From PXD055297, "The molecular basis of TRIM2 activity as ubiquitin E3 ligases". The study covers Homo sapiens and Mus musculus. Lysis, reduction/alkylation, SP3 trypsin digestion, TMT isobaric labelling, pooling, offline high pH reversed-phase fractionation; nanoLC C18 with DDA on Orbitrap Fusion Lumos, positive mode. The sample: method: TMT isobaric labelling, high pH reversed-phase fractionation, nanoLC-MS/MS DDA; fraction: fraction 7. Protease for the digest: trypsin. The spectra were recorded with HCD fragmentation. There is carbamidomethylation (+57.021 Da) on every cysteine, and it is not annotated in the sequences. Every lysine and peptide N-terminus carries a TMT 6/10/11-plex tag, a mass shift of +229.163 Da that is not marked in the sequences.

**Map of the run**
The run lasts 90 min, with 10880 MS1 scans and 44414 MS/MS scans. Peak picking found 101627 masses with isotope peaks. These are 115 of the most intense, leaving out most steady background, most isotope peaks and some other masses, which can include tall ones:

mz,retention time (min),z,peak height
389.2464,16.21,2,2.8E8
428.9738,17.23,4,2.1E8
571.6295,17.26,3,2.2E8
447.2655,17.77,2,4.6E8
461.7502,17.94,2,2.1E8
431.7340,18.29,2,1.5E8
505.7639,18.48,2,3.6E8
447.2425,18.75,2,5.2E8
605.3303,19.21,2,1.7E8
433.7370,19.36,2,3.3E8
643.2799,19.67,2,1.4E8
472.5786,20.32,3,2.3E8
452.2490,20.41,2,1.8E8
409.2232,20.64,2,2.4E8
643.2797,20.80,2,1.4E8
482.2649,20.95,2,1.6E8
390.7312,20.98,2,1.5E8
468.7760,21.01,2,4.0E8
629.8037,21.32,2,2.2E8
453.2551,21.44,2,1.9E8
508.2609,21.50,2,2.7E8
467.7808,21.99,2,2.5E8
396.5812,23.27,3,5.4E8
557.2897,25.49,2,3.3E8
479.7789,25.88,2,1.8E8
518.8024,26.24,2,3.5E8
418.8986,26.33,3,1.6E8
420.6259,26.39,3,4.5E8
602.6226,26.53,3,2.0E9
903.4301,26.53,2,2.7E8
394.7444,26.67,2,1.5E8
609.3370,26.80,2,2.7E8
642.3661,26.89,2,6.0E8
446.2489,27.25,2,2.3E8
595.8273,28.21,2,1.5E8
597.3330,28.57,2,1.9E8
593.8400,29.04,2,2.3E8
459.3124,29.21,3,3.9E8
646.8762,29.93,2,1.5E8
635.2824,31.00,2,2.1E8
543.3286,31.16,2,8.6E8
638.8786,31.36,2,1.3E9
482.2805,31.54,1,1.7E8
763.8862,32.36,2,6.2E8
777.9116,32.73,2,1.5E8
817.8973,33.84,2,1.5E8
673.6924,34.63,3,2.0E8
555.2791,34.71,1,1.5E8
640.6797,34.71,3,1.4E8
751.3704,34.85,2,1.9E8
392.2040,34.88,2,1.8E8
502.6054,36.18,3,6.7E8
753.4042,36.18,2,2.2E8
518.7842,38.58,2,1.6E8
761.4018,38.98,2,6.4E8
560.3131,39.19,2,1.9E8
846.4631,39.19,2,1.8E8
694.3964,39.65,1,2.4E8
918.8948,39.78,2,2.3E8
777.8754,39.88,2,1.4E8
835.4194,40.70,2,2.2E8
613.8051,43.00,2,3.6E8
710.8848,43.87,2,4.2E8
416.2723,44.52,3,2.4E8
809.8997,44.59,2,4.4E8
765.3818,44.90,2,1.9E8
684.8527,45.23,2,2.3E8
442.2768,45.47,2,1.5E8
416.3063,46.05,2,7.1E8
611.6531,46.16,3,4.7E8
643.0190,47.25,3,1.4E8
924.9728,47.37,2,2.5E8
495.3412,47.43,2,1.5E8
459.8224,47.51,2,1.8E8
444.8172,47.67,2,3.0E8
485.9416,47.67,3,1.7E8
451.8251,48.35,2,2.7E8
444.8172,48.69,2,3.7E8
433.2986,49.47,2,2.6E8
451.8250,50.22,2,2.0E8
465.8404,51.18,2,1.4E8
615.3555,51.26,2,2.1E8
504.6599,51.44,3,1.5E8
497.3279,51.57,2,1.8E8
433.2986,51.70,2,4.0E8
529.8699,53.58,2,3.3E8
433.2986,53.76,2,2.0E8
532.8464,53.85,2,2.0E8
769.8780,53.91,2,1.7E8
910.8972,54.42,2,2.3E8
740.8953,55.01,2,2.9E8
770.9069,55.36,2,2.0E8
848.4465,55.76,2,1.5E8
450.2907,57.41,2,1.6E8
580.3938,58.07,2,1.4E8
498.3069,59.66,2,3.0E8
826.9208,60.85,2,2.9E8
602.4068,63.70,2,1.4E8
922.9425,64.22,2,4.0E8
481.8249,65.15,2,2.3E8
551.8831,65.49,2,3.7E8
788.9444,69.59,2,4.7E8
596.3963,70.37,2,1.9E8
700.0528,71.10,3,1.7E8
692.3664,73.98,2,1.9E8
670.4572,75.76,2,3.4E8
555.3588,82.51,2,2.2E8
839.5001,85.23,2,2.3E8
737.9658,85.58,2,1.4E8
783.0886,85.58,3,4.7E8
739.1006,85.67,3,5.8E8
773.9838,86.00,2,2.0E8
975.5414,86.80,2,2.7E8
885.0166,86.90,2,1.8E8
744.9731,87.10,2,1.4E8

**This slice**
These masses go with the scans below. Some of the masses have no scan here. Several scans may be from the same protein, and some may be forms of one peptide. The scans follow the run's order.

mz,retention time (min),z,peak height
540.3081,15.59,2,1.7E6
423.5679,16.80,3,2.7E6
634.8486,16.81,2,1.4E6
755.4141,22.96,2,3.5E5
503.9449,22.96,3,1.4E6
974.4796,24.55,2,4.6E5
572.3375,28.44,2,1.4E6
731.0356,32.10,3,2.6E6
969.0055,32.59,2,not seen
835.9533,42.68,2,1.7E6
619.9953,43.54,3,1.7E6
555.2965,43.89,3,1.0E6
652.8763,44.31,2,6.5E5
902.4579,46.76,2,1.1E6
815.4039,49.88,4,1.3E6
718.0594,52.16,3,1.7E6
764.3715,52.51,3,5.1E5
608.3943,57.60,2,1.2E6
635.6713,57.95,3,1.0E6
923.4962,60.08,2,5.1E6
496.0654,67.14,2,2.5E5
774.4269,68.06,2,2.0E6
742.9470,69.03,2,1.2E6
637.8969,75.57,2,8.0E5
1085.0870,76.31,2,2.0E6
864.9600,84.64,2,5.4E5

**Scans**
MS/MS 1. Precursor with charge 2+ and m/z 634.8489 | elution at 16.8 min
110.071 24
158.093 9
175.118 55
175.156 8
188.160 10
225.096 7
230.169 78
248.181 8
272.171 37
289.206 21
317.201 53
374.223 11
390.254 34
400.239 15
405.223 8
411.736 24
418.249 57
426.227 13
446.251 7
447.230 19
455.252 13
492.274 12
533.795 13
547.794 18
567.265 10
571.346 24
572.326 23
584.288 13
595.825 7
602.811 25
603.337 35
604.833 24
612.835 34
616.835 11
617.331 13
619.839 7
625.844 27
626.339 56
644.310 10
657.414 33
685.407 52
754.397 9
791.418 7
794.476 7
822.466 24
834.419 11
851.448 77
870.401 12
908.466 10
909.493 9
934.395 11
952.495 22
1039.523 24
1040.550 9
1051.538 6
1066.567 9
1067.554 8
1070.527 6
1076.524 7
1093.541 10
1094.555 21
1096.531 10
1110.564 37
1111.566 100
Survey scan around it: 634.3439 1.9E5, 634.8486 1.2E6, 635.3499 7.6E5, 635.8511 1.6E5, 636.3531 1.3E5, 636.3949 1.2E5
ID: STPGLHSGQR
Est. probability: 0.99
Peak assignments: 230.169 is cleaved tag, 851.448 is y8, 418.249 is b2, 626.339 is precursor-NH3++, 175.118 is y1, 317.201 is b1, 685.407 is b5, 390.254 is a2, 657.414 is a5, 625.844 is precursor-H2O++, 411.736 is b6++, 822.466 is b6, 110.071 is H immonium, 572.326 is b4, 952.495 is y9, 289.206 is a1, 447.230 is y4, 547.794 is b9++, 400.239 is b2-H2O, 584.288 is y5, 455.252 is b7++, 426.227 is y8++, 834.419 is y8-NH3, 567.265 is y5-NH3, 909.493 is b7, 158.093 is y1-NH3, 754.397 is y7, 405.223 is internal-PGLH, 446.251 is b7-H2O++, 225.096 is internal-HS, 794.476 is a6

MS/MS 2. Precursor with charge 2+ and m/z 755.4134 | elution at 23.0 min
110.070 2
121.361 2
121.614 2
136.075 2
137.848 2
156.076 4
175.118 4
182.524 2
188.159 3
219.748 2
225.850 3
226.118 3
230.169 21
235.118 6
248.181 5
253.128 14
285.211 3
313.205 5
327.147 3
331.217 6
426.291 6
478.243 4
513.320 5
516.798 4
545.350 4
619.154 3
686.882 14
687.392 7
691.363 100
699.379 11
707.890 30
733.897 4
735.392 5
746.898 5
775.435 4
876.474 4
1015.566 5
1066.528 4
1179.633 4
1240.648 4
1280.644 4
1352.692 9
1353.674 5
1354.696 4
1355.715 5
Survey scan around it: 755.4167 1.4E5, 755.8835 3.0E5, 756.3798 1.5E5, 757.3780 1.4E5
ID: TLTTETRPQPH
Est. probability: 0.99
Peak assignments: 230.169 is cleaved tag, 253.128 is y2, 235.118 is y2-H2O, 426.291 is b2-H2O, 331.217 is b1, 746.898 is precursor-NH3++, 735.392 is y6, 1015.566 is b7-NH3, 775.435 is b5, 156.076 is y1, 1066.528 is y9, 516.798 is b7++, 876.474 is b6, 478.243 is y4, 545.350 is b3, 1179.633 is y10, 110.070 is H immonium

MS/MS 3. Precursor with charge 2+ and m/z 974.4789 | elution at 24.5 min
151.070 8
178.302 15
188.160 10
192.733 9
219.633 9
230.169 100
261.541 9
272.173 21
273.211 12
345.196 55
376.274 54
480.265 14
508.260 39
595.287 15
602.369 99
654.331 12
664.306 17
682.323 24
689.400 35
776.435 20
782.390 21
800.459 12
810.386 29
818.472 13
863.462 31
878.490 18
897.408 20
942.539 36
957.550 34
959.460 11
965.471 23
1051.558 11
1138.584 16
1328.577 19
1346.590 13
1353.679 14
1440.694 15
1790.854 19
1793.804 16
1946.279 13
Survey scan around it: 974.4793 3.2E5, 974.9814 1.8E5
ID: DYSSQSSTSSSPEK
Est. probability: 0.99
Peak assignments: 230.169 is cleaved tag, 602.369 is y3, 345.196 is b1, 376.274 is y1, 508.260 is b2, 689.400 is y4, 863.462 is y6, 810.386 is b5, 682.323 is b4, 965.471 is precursor-H2O++, 782.390 is a5, 776.435 is y5, 897.408 is b6, 1328.577 is b11-H2O, 664.306 is b4-H2O, 1138.584 is y9, 595.287 is b3, 1440.694 is y12, 480.265 is a2, 1353.679 is y11, 1346.590 is b11, 654.331 is a4, 1051.558 is y8

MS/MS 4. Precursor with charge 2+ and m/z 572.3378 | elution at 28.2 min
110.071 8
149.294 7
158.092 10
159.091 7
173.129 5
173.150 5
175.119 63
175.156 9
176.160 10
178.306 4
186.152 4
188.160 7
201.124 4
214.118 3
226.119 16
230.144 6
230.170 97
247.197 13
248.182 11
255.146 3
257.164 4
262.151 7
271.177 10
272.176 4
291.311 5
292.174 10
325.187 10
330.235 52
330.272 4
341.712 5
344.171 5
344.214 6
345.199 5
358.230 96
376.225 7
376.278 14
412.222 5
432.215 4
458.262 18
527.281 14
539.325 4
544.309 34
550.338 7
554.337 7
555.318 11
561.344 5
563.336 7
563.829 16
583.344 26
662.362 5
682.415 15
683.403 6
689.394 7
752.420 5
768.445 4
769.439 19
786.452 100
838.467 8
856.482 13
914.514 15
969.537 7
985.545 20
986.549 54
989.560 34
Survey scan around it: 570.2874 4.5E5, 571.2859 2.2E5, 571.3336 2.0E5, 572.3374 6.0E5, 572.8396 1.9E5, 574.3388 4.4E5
ID: QPQVSSLR
Est. probability: 0.99
Peak assignments: 786.452 is y7, 230.170 is cleaved tag, 358.230 is b1, 175.119 is y1, 330.235 is a1, 544.309 is y5-NH3, 583.344 is b3, 769.439 is b5, 563.829 is precursor-NH3++, 226.119 is internal-PQ, 682.415 is b4, 856.482 is b6, 158.092 is y1-NH3, 325.187 is internal-PQV, 271.177 is y2-NH3, 838.467 is b6-H2O, 689.394 is y6, 563.336 is precursor-H2O++, 173.129 is internal-SL-CO, 345.199 is y6++, 412.222 is internal-PQVS, 752.420 is b5-NH3, 561.344 is y5, 768.445 is y7-H2O, 201.124 is internal-SL

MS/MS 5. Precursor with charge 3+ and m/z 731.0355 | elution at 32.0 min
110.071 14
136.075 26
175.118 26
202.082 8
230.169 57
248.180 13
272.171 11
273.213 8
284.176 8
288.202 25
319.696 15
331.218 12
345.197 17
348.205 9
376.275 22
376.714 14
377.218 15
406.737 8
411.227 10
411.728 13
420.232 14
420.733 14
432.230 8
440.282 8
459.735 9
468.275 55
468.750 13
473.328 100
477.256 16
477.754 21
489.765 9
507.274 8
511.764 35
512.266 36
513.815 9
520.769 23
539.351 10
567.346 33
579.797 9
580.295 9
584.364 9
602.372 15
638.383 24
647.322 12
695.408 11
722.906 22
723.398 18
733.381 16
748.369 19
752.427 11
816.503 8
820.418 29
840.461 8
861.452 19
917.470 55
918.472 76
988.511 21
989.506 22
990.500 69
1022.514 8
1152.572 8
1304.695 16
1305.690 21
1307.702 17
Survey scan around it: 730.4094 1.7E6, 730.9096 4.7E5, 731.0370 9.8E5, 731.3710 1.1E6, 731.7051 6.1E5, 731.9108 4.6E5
ID: THVAGGSNSYAPSGSTAELR
Est. probability: 0.99
Peak assignments: 230.169 is cleaved tag, 917.470 is y9, 468.275 is b2, 512.266 is b9-H2O++ isotope, 511.764 is b9-H2O++, 567.346 is b3, 820.418 is y8, 136.075 is Y immonium, 175.118 is y1, 288.202 is y2, 638.383 is b4, 520.769 is b9++, 989.506 is y10 isotope, 988.511 is y10, 733.381 is y7, 477.256 is b8++, 319.696 is b4++, 420.733 is b7++ isotope, 376.714 is b6++, 110.071 is H immonium, 420.232 is b7++, 331.218 is b1, 695.408 is b5, 752.427 is b6, 539.351 is a3, 411.227 is b7-H2O++, 348.205 is b5++, 202.082 is internal-SN, 1022.514 is b9-H2O, 284.176 is b3++, 440.282 is a2
Likely co-fragmented peptide: DSSQTLEPK, charge 2, m/z 731.91; its peaks: 376.275 is y1, 432.230 is b2, 473.328 is y2, 602.372 is y3, 647.322 is b4, 748.369 is b5, 816.503 is y5, 861.452 is b6, 990.500 is b7

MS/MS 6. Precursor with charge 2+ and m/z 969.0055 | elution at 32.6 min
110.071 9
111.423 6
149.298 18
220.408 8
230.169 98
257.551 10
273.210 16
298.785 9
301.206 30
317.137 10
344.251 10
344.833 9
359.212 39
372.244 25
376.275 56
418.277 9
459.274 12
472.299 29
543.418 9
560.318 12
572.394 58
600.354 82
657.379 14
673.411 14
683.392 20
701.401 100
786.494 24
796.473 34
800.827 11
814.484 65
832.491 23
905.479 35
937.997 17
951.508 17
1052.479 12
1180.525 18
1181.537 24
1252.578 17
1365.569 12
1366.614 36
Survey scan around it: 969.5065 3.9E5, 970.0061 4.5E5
ID: AASTCTTEEANPVK
Est. probability: 0.99
Peak assignments: 230.169 is cleaved tag, 572.394 is y3, 376.275 is y1, 301.206 is b1, 372.244 is b2, 1181.537 is b9 isotope, 1180.525 is b9, 273.210 is a1, 459.274 is b3, 560.318 is b4, 344.251 is a2

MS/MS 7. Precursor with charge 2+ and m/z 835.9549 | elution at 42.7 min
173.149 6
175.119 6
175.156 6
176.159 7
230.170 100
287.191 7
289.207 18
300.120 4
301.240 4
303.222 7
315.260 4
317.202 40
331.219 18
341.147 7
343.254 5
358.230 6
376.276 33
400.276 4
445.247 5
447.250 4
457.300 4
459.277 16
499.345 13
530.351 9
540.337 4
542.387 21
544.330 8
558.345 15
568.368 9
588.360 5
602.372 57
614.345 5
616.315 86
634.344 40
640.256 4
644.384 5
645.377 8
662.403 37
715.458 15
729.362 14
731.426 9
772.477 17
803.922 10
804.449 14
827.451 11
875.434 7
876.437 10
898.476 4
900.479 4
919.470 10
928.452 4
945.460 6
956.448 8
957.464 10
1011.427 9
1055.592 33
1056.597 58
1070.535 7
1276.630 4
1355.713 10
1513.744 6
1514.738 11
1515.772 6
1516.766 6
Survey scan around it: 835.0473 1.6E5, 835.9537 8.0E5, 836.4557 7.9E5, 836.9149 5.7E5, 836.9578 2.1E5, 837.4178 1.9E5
ID: SPSDPGGELPEK
Est. probability: 0.90
Peak assignments: 230.170 is cleaved tag, 616.315 is b4, 602.372 is y3, 317.202 is b1, 1055.592 is y8, 376.276 is y1, 289.207 is a1, 715.458 is y4, 956.448 is b8, 341.147 is internal-PGGE, 928.452 is a8, 300.120 is internal-PSD

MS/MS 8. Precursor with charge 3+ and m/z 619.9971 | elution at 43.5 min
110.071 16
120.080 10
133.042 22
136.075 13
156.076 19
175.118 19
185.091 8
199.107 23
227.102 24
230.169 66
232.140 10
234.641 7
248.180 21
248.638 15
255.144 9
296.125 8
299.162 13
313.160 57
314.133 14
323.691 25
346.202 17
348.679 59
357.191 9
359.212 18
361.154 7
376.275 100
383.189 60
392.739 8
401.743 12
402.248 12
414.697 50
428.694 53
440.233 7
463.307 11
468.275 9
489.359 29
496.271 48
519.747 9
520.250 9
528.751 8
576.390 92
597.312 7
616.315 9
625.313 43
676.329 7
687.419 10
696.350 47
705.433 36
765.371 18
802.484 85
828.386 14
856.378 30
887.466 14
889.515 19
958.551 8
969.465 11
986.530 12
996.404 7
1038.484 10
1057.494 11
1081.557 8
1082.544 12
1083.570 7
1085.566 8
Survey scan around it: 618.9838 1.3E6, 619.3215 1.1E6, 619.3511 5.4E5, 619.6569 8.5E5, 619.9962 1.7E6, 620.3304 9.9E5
ID: EHEACLSPESIK
Est. probability: 0.99
Peak assignments: 376.275 is y1, 576.390 is y3, 802.484 is y5, 230.169 is cleaved tag, 348.679 is b4++, 313.160 is b3++, 428.694 is b5++, 496.271 is b2, 696.350 is b4, 625.313 is b3, 705.433 is y4, 856.378 is b5, 489.359 is y2, 227.102 is internal-PE, 199.107 is internal-PE-CO, 133.042 is C(cam) immonium, 889.515 is y6, 359.212 is b1, 110.071 is H immonium, 248.638 is b2++, 314.133 is internal-SPE, 828.386 is a5, 401.743 is y5++, 969.465 is b6, 1038.484 is b7-H2O, 687.419 is y4-H2O, 520.250 is b7-H2O++ isotope, 519.747 is b7-H2O++, 468.275 is a2, 185.091 is internal-SP, 528.751 is b7++, 392.739 is y5-H2O++, 296.125 is internal-SPE-H2O, 597.312 is a3, 361.154 is internal-CLS

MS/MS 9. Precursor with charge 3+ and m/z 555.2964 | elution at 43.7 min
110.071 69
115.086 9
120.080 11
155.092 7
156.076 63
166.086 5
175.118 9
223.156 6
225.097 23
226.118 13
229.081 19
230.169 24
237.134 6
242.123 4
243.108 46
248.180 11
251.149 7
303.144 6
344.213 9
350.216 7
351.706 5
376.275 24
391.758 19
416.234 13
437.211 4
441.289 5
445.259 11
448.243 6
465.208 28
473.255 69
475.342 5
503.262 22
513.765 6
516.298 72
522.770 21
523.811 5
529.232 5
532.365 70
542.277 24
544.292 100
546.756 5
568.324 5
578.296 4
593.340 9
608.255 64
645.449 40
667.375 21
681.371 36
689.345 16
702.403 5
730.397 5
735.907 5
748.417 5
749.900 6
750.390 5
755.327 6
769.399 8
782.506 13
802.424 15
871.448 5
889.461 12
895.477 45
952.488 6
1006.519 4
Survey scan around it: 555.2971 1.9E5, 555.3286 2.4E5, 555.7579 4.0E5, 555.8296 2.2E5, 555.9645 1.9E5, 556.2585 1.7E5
ID: ADGAPQPLRPEHF
Est. probability: 0.99
Peak assignments: 544.292 is b4, 516.298 is a4, 473.255 is b3, 110.071 is H immonium, 895.477 is y7, 681.371 is b11++, 230.169 is cleaved tag, 503.262 is y8-H2O++, 226.118 is internal-GAP, 416.234 is b2, 445.259 is a3, 120.080 is F immonium, 593.340 is internal-PLRPE, 769.399 is b6, 448.243 is y7++, 303.144 is y2, 749.900 is b12++, 166.086 is y1, 730.397 is internal-PLRPEH, 568.324 is b9++

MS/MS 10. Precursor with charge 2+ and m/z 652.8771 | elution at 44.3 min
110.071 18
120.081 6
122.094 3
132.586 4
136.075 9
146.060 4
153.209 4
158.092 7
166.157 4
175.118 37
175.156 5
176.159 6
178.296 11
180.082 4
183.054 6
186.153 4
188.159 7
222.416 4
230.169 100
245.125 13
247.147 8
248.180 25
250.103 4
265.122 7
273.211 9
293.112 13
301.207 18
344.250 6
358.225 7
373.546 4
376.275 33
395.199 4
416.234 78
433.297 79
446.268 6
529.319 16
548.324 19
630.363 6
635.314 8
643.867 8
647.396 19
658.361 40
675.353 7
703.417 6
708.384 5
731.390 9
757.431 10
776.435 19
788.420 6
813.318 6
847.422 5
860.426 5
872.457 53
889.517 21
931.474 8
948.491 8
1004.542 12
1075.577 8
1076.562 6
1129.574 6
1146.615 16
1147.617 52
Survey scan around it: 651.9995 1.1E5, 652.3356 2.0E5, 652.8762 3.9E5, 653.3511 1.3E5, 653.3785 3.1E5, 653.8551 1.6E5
ID: ADIEVDGK
Est. probability: 0.99
Peak assignments: 230.169 is cleaved tag, 433.297 is y2, 416.234 is b2, 872.457 is b6, 658.361 is b4, 376.275 is y1, 889.517 is y6, 647.396 is y4, 548.324 is y3, 776.435 is y5, 301.207 is b1, 529.319 is b3, 1004.542 is y7, 757.431 is b5, 273.211 is a1, 643.867 is precursor-H2O++, 630.363 is y4-NH3

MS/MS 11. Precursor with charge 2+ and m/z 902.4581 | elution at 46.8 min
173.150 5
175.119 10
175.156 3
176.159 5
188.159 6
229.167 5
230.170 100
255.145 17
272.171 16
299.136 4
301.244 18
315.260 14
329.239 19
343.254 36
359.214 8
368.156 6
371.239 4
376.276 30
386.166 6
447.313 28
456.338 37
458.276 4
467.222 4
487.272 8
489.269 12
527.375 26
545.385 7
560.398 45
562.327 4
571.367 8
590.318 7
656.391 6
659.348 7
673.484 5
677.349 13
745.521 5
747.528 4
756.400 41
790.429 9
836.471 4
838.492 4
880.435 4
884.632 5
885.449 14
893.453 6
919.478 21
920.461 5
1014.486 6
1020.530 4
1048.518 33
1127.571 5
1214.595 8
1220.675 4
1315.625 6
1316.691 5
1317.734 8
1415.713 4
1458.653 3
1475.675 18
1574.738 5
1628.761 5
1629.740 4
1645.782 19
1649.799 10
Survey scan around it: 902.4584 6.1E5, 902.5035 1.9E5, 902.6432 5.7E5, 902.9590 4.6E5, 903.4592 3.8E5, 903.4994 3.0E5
ID: VCTSLEEPSNSVPR
Est. probability: 0.99
Peak assignments: 230.170 is cleaved tag, 756.400 is y7, 1048.518 is b7, 919.478 is b6, 329.239 is b1, 1475.675 is y13, 301.244 is a1, 255.145 is y2-NH3, 272.171 is y2, 885.449 is y8, 677.349 is b4, 489.269 is b2, 175.119 is y1, 790.429 is b5, 1214.595 is y11, 659.348 is y6, 590.318 is b3, 386.166 is internal-PSNS, 893.453 is precursor-H2O++, 1014.486 is y9, 1127.571 is y10, 562.327 is a3, 1020.530 is a7, 371.239 is y3, 299.136 is internal-PSN, 458.276 is y4, 1458.653 is y13-NH3

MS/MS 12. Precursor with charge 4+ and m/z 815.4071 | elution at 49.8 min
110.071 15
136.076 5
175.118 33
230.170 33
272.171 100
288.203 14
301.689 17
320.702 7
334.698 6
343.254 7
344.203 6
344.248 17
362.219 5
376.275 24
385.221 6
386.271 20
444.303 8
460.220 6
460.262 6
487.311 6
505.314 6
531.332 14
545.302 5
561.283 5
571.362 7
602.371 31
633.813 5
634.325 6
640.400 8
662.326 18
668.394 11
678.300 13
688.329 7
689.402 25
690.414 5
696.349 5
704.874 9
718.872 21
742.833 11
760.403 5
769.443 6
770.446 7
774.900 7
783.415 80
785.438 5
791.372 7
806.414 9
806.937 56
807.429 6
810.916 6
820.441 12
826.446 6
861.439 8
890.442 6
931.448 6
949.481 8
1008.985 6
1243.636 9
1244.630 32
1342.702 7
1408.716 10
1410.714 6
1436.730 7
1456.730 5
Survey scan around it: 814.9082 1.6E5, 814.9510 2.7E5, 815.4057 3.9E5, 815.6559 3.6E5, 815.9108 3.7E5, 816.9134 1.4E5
ID: LTSHTPGLDDEKEASENETDIEDPR picked at isotope +2
Est. probability: 0.70
Peak assignments: 272.171 is y2, 175.118 is y1, 230.170 is cleaved tag, 110.071 is H immonium, 531.332 is b3, 668.394 is b4, 444.303 is b2, 640.400 is a4, 343.254 is b1, 770.446 is b5 isotope, 334.698 is b4++, 769.443 is b5, 931.448 is y14++, 385.221 is b5++

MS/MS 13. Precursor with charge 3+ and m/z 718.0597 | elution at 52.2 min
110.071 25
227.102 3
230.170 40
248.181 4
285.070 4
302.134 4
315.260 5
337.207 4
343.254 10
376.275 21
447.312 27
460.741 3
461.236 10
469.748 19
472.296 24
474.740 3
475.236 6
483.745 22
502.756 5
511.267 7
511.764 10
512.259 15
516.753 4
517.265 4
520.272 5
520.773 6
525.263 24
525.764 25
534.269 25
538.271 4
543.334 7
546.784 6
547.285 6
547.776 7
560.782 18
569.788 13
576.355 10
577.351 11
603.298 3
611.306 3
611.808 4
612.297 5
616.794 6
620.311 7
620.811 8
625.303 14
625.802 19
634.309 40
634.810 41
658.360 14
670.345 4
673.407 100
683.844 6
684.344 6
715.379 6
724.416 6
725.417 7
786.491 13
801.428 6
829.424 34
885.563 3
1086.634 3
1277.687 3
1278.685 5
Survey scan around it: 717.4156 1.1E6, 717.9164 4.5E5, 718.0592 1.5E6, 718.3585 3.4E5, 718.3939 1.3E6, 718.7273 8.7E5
ID: IEAN[Deamidated]GNHTAEVIPEAK
Est. probability: 0.99
Peak assignments: 673.407 is y4, 634.810 is b10++ isotope, 230.170 is cleaved tag, 634.309 is b10++, 829.424 is b6, 447.312 is y2, 534.269 is b8++, 525.764 is b8-H2O++ isotope, 110.071 is H immonium, 525.263 is b8-H2O++, 472.296 is b2, 483.745 is b7++, 376.275 is y1, 625.802 is b10-H2O++ isotope, 560.782 is b9-H2O++, 658.360 is b4, 625.303 is b10-H2O++, 569.788 is b9++, 786.491 is y5, 343.254 is b1, 576.355 is y3, 543.334 is b3, 684.344 is b11++ isotope, 475.236 is b7-NH3++, 715.379 is b5, 801.428 is a6, 683.844 is b11++, 315.260 is a1, 337.207 is y4++, 302.134 is internal-TAE, 474.740 is b7-H2O++, 885.563 is y6, 227.102 is internal-PE

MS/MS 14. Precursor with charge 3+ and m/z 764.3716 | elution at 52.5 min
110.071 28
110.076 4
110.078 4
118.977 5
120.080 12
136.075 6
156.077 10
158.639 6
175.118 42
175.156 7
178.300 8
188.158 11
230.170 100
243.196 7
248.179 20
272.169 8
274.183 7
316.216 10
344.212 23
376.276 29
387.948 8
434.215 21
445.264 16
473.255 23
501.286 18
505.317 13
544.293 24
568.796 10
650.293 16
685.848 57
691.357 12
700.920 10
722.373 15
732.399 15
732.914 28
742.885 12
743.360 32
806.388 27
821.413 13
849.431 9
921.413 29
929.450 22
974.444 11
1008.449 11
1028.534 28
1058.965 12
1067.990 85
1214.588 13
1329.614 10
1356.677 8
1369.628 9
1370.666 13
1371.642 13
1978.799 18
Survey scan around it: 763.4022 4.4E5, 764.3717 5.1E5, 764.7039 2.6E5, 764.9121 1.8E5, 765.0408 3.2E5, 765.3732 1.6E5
ID: NEAFDDSFKESEMQR
Est. probability: 0.99
Peak assignments: 230.170 is cleaved tag, 685.848 is y9++, 175.118 is y1, 743.360 is y10++, 921.413 is b6, 806.388 is b5, 544.293 is b3, 473.255 is b2, 344.212 is b1, 929.450 is b12++, 434.215 is y3, 445.264 is a2, 650.293 is y5, 821.413 is b10++, 1370.666 is y9, 691.357 is b4, 120.080 is F immonium, 974.444 is y14++, 1008.449 is b7, 568.796 is y7++, 316.216 is a1

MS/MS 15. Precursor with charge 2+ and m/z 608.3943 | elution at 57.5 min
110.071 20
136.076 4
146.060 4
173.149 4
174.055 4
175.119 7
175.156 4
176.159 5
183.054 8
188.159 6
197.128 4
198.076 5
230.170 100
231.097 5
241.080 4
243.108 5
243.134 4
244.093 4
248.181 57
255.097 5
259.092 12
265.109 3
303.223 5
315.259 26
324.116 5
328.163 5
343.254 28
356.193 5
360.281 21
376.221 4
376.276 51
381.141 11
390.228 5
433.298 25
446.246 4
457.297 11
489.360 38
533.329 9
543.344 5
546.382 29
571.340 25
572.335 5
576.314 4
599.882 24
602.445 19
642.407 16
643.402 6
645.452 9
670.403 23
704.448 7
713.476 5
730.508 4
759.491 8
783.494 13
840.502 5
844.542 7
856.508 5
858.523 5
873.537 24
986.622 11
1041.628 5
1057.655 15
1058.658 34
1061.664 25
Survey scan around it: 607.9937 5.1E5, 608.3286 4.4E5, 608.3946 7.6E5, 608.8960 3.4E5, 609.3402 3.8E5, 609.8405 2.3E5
ID: INNVLGK
Est. probability: 0.99
Peak assignments: 230.170 is cleaved tag, 376.276 is y1, 546.382 is y3, 343.254 is b1, 315.259 is a1, 433.298 is y2, 571.340 is b3, 599.882 is precursor-NH3++, 873.537 is y6, 670.403 is b4, 783.494 is b5, 457.297 is b2, 645.452 is y4, 759.491 is y5, 856.508 is y6-NH3, 543.344 is a3, 328.163 is internal-NNV

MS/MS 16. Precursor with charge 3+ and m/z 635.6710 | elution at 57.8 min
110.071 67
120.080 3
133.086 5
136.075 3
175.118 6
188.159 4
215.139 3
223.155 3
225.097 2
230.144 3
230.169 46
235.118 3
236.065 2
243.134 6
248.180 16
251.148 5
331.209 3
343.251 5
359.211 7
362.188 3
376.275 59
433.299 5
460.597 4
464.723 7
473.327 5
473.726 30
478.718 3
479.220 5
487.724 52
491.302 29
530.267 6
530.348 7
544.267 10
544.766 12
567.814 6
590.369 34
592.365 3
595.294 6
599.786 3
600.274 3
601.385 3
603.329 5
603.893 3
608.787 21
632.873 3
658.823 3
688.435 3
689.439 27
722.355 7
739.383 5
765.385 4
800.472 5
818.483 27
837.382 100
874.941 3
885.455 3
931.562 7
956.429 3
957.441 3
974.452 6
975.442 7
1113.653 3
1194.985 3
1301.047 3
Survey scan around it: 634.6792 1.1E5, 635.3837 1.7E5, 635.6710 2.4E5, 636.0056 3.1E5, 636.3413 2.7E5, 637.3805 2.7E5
ID: EEFSDHLEVVDK
Est. probability: 0.99
Peak assignments: 837.382 is b5, 110.071 is H immonium, 376.275 is y1, 487.724 is b6++, 230.169 is cleaved tag, 590.369 is y3, 491.302 is y2, 689.439 is y4, 818.483 is y5, 608.787 is b8++, 544.766 is b7++ isotope, 544.267 is b7++, 931.562 is y6, 359.211 is b1, 722.355 is b4, 243.134 is internal-LE, 251.148 is internal-HL, 800.472 is y5-H2O, 478.718 is b6-H2O++, 120.080 is F immonium, 957.441 is b6-H2O isotope, 956.429 is b6-H2O, 599.786 is b8-H2O++, 223.155 is internal-HL-CO, 215.139 is internal-LE-CO

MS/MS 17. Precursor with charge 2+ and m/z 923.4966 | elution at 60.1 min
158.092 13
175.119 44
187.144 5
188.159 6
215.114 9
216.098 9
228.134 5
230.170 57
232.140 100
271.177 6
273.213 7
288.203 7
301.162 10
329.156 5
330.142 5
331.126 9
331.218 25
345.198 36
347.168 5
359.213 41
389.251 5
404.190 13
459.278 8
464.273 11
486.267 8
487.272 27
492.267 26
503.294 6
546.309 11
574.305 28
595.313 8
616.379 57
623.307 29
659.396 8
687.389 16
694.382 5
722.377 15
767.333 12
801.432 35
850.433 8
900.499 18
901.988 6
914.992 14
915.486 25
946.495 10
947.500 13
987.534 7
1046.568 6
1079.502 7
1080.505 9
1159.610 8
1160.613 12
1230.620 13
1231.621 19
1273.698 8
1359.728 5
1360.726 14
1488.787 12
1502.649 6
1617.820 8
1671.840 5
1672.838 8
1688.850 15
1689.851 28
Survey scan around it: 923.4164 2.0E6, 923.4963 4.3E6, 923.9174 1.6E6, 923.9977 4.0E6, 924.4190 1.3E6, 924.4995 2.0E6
ID: EQSLNVSQDLNTIR
Est. probability: 0.99
Peak assignments: 616.379 is y5, 230.170 is cleaved tag, 175.119 is y1, 359.213 is b1, 801.432 is b5, 574.305 is b3, 487.272 is b2, 331.218 is a1, 900.499 is b6, 687.389 is b4, 914.992 is precursor-NH3++, 158.092 is y1-NH3, 1230.620 is b9, 546.309 is a3, 946.495 is y8, 331.126 is internal-SQD, 216.098 is internal-QS, 659.396 is a4, 459.278 is a2, 486.267 is y4-NH3, 1159.610 is y10, 288.203 is y2, 987.534 is b7, 271.177 is y2-NH3, 503.294 is y4, 228.134 is internal-LN, 1359.728 is y12, 389.251 is y3

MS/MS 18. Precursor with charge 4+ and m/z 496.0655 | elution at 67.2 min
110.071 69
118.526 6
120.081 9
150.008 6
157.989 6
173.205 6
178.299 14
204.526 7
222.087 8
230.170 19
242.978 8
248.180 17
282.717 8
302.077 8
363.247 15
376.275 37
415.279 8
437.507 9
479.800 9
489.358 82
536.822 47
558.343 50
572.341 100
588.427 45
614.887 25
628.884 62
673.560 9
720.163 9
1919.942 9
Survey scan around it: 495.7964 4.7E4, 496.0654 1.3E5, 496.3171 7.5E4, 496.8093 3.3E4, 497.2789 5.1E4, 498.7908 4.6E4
ID: EKLENALHVLK
Est. probability: 0.99
Peak assignments: 572.341 is b6++, 489.358 is y2, 110.071 is H immonium, 628.884 is b7++, 536.822 is b5++, 588.427 is y3, 376.275 is y1, 230.170 is cleaved tag, 363.247 is y4++, 479.800 is b4++, 415.279 is b3++

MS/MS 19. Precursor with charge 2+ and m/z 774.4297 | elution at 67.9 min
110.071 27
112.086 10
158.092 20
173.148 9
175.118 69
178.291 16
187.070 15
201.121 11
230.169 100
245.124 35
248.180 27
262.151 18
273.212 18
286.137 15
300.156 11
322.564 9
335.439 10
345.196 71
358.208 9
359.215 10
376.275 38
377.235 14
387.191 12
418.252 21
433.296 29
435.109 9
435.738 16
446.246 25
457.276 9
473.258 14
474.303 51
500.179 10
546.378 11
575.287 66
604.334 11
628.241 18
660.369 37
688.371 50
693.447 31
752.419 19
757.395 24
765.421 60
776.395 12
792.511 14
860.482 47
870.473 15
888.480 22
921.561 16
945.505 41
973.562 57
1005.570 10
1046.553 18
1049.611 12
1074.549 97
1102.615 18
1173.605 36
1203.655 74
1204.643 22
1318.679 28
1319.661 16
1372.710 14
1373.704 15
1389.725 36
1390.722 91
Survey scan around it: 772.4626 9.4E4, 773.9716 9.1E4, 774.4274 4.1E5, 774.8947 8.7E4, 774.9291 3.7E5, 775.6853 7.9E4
ID: DTELSLGEVISR
Est. probability: 0.99
Peak assignments: 230.169 is cleaved tag, 1074.549 is b8, 1203.655 is y11, 345.196 is b1, 175.118 is y1, 575.287 is b3, 765.421 is precursor-H2O++, 973.562 is y9, 474.303 is y4, 688.371 is b4, 860.482 is y8, 945.505 is b7, 660.369 is y6, 1173.605 is b9, 245.124 is y2-NH3, 446.246 is b2, 757.395 is b5-H2O, 888.480 is b6, 418.252 is a2, 158.092 is y1-NH3, 1102.615 is y10, 262.151 is y2, 1046.553 is a8, 870.473 is b6-H2O, 286.137 is internal-GEV, 187.070 is internal-GE, 300.156 is internal-LGE, 201.121 is internal-LS, 112.086 is R-NH3 immonium, 358.208 is y3-NH3, 457.276 is y4-NH3

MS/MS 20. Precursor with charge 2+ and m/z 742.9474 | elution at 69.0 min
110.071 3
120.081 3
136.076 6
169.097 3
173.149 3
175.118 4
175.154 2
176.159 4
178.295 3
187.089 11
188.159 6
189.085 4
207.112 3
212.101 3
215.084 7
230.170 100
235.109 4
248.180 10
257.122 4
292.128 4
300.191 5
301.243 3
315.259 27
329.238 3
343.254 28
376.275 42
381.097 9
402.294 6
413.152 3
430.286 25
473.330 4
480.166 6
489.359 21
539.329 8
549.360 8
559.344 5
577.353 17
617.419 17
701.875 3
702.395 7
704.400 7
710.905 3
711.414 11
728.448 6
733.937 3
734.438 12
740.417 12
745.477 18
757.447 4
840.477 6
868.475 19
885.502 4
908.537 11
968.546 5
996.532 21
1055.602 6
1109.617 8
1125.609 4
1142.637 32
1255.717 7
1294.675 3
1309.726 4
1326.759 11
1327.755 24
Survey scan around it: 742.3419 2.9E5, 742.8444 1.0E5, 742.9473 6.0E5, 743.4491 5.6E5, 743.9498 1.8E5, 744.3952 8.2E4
ID: ISFYQQIK
Est. probability: 0.99
Peak assignments: 230.170 is cleaved tag, 376.275 is y1, 1142.637 is y7, 343.254 is b1, 315.259 is a1, 430.286 is b2, 489.359 is y2, 996.532 is b6, 868.475 is b5, 745.477 is y4, 617.419 is y3, 577.353 is b3, 734.438 is precursor-NH3++, 740.417 is b4, 908.537 is y5, 1109.617 is b7, 549.360 is a3, 728.448 is y4-NH3, 1055.602 is y6, 402.294 is a2, 136.076 is Y immonium, 840.477 is a5, 559.344 is b3-H2O, 1125.609 is y7-NH3, 292.128 is internal-YQ, 235.109 is internal-SF, 257.122 is internal-QQ, 733.937 is precursor-H2O++, 207.112 is internal-SF-CO, 120.081 is F immonium

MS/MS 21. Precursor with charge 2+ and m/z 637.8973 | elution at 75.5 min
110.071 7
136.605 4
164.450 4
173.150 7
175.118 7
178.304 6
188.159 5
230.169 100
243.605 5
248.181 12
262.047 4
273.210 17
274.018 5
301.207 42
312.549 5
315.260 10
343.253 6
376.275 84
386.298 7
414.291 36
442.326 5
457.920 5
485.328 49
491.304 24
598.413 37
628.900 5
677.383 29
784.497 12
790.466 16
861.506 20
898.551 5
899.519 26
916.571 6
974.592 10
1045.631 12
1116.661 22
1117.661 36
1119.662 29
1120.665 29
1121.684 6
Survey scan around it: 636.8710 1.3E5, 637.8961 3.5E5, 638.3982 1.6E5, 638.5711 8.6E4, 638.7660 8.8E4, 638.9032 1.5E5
ID: ALALWDK
Est. probability: 0.99
Peak assignments: 230.169 is cleaved tag, 376.275 is y1, 485.328 is b3, 301.207 is b1, 598.413 is b4, 414.291 is b2, 677.383 is y3, 899.519 is b6, 491.304 is y2, 861.506 is y5, 273.210 is a1, 790.466 is y4, 784.497 is b5, 974.592 is y6, 386.298 is a2

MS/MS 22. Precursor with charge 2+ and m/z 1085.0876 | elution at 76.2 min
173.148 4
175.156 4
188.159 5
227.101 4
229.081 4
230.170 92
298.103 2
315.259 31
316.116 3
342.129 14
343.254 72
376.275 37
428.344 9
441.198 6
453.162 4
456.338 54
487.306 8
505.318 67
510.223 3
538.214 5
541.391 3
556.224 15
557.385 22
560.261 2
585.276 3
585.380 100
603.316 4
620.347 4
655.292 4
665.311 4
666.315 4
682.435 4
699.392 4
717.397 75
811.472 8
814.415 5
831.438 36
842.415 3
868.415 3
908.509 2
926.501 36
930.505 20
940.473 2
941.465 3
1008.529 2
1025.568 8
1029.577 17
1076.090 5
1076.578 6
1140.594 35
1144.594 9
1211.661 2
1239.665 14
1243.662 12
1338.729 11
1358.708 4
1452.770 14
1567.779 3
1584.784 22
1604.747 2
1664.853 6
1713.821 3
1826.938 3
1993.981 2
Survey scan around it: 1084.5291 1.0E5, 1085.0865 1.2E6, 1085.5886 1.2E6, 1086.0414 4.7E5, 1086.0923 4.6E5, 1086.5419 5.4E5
ID: LLEPEDVDVVNPDEK
Est. probability: 0.99
Peak assignments: 585.380 is b3, 230.170 is cleaved tag, 717.397 is y4, 343.254 is b1, 505.318 is y2, 456.338 is b2, 376.275 is y1, 926.501 is b6, 831.438 is y5, 1140.594 is b8, 315.259 is a1, 557.385 is a3, 1584.784 is y12, 930.505 is y6, 1029.577 is y7, 556.224 is internal-PEDVD, 1239.665 is b9, 342.129 is internal-PED, 1452.770 is b11, 1243.662 is y9, 1338.729 is b10, 428.344 is a2, 1144.594 is y8, 1025.568 is b7, 487.306 is y2-H2O, 811.472 is b5, 1664.853 is b13, 441.198 is internal-PEDV, 1076.578 is precursor-NH3++, 1076.090 is precursor-H2O++, 814.415 is y5-NH3, 699.392 is y4-H2O, 620.347 is y3, 603.316 is y3-NH3, 655.292 is internal-PEDVDV, 1358.708 is y10, 227.101 is internal-EP, 682.435 is b4, 1713.821 is y13, 1567.779 is y12-NH3, 1826.938 is y14, 1211.661 is a9

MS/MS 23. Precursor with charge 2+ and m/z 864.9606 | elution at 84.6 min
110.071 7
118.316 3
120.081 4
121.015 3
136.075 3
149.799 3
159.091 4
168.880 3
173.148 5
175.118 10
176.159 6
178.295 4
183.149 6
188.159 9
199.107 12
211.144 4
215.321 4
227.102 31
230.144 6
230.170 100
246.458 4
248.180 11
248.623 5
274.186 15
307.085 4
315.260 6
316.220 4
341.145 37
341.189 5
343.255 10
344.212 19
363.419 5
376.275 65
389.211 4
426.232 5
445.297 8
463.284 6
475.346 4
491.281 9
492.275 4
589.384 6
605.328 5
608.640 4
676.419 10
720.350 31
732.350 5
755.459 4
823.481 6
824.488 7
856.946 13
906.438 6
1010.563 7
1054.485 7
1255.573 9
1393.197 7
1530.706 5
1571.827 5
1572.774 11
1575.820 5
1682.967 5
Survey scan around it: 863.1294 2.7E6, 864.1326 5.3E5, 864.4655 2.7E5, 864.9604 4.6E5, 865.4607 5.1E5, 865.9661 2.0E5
ID: NFNDWFSNVK
Est. probability: 0.99
Peak assignments: 230.170 is cleaved tag, 376.275 is y1, 720.350 is b4, 344.212 is b1, 676.419 is y4, 491.281 is b2, 463.284 is a2, 589.384 is y3, 823.481 is y5, 906.438 is b5, 605.328 is b3, 475.346 is y2, 316.220 is a1, 159.091 is W immonium, 120.081 is F immonium

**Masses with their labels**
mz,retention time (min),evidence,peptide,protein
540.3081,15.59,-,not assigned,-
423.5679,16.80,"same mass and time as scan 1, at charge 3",STPGLHSGQR,Syne2
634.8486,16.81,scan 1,STPGLHSGQR,Syne2
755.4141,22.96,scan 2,TLTTETRPQPH,Ank3
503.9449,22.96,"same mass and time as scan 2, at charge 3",TLTTETRPQPH,Ank3
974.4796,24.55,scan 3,DYSSQSSTSSSPEK,Ank3
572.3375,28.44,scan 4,QPQVSSLR,Syne2
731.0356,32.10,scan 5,THVAGGSNSYAPSGSTAELR,Syne2
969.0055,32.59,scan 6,AASTCTTEEANPVK,Ank3
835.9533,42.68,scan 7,SPSDPGGELPEK,Camsap1
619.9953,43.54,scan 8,EHEACLSPESIK,Syne2
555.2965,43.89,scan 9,ADGAPQPLRPEHF,Camsap1
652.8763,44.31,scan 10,ADIEVDGK,Rhoa (or a close relative)
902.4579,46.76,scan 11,VCTSLEEPSNSVPR,Syne2
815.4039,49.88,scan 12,LTSHTPGLDDEKEASENETDIEDPR picked at isotope +2 (uncertain),"Syne2, if the peptide is right"
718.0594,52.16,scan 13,IEAN[Deamidated]GNHTAEVIPEAK,Ank3
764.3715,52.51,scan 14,NEAFDDSFKESEMQR,Syne2
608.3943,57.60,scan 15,INNVLGK,Syne2
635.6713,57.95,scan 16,EEFSDHLEVVDK,Syne2
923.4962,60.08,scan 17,EQSLNVSQDLNTIR,Syne2
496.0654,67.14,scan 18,EKLENALHVLK,Syne2
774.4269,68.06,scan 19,DTELSLGEVISR,Syne2
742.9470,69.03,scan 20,ISFYQQIK,Syne2
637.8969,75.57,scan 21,ALALWDK,Syne2
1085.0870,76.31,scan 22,LLEPEDVDVVNPDEK,Syne2
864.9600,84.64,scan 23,NFNDWFSNVK,Syne2

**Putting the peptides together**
- Scans 1, 4, 5, 8, 11, 14, 15, 16, 17, 18, 19, 20, 21, 22 and 23: 15 peptides of Nesprin-2 (Syne2, Q6ZWQ0). These scans cover residues 260-274, 472-478, 974-985, 1273-1286, 1572-1583, 1634-1640, 1722-1741, 1836-1845, 3099-3113, 3147-3157, 4864-4871, 4958-4971, 5449-5458, 5780-5791 and 6702-6709 of its 6874 residues. Scan 12 may belong here too.
- Scans 2, 3, 6 and 13: 4 peptides of 480-kDa ankyrinG (Ank3, W6PPR4). These scans cover residues 1857-1867, 2610-2623, 3783-3796 and 4203-4218 of its 4332 residues.
- Scans 7 and 9: 2 peptides of Calmodulin-regulated spectrin-associated protein 1 (Camsap1, A2AHC3). These scans cover residues 920-932 and 1133-1144 of its 1581 residues.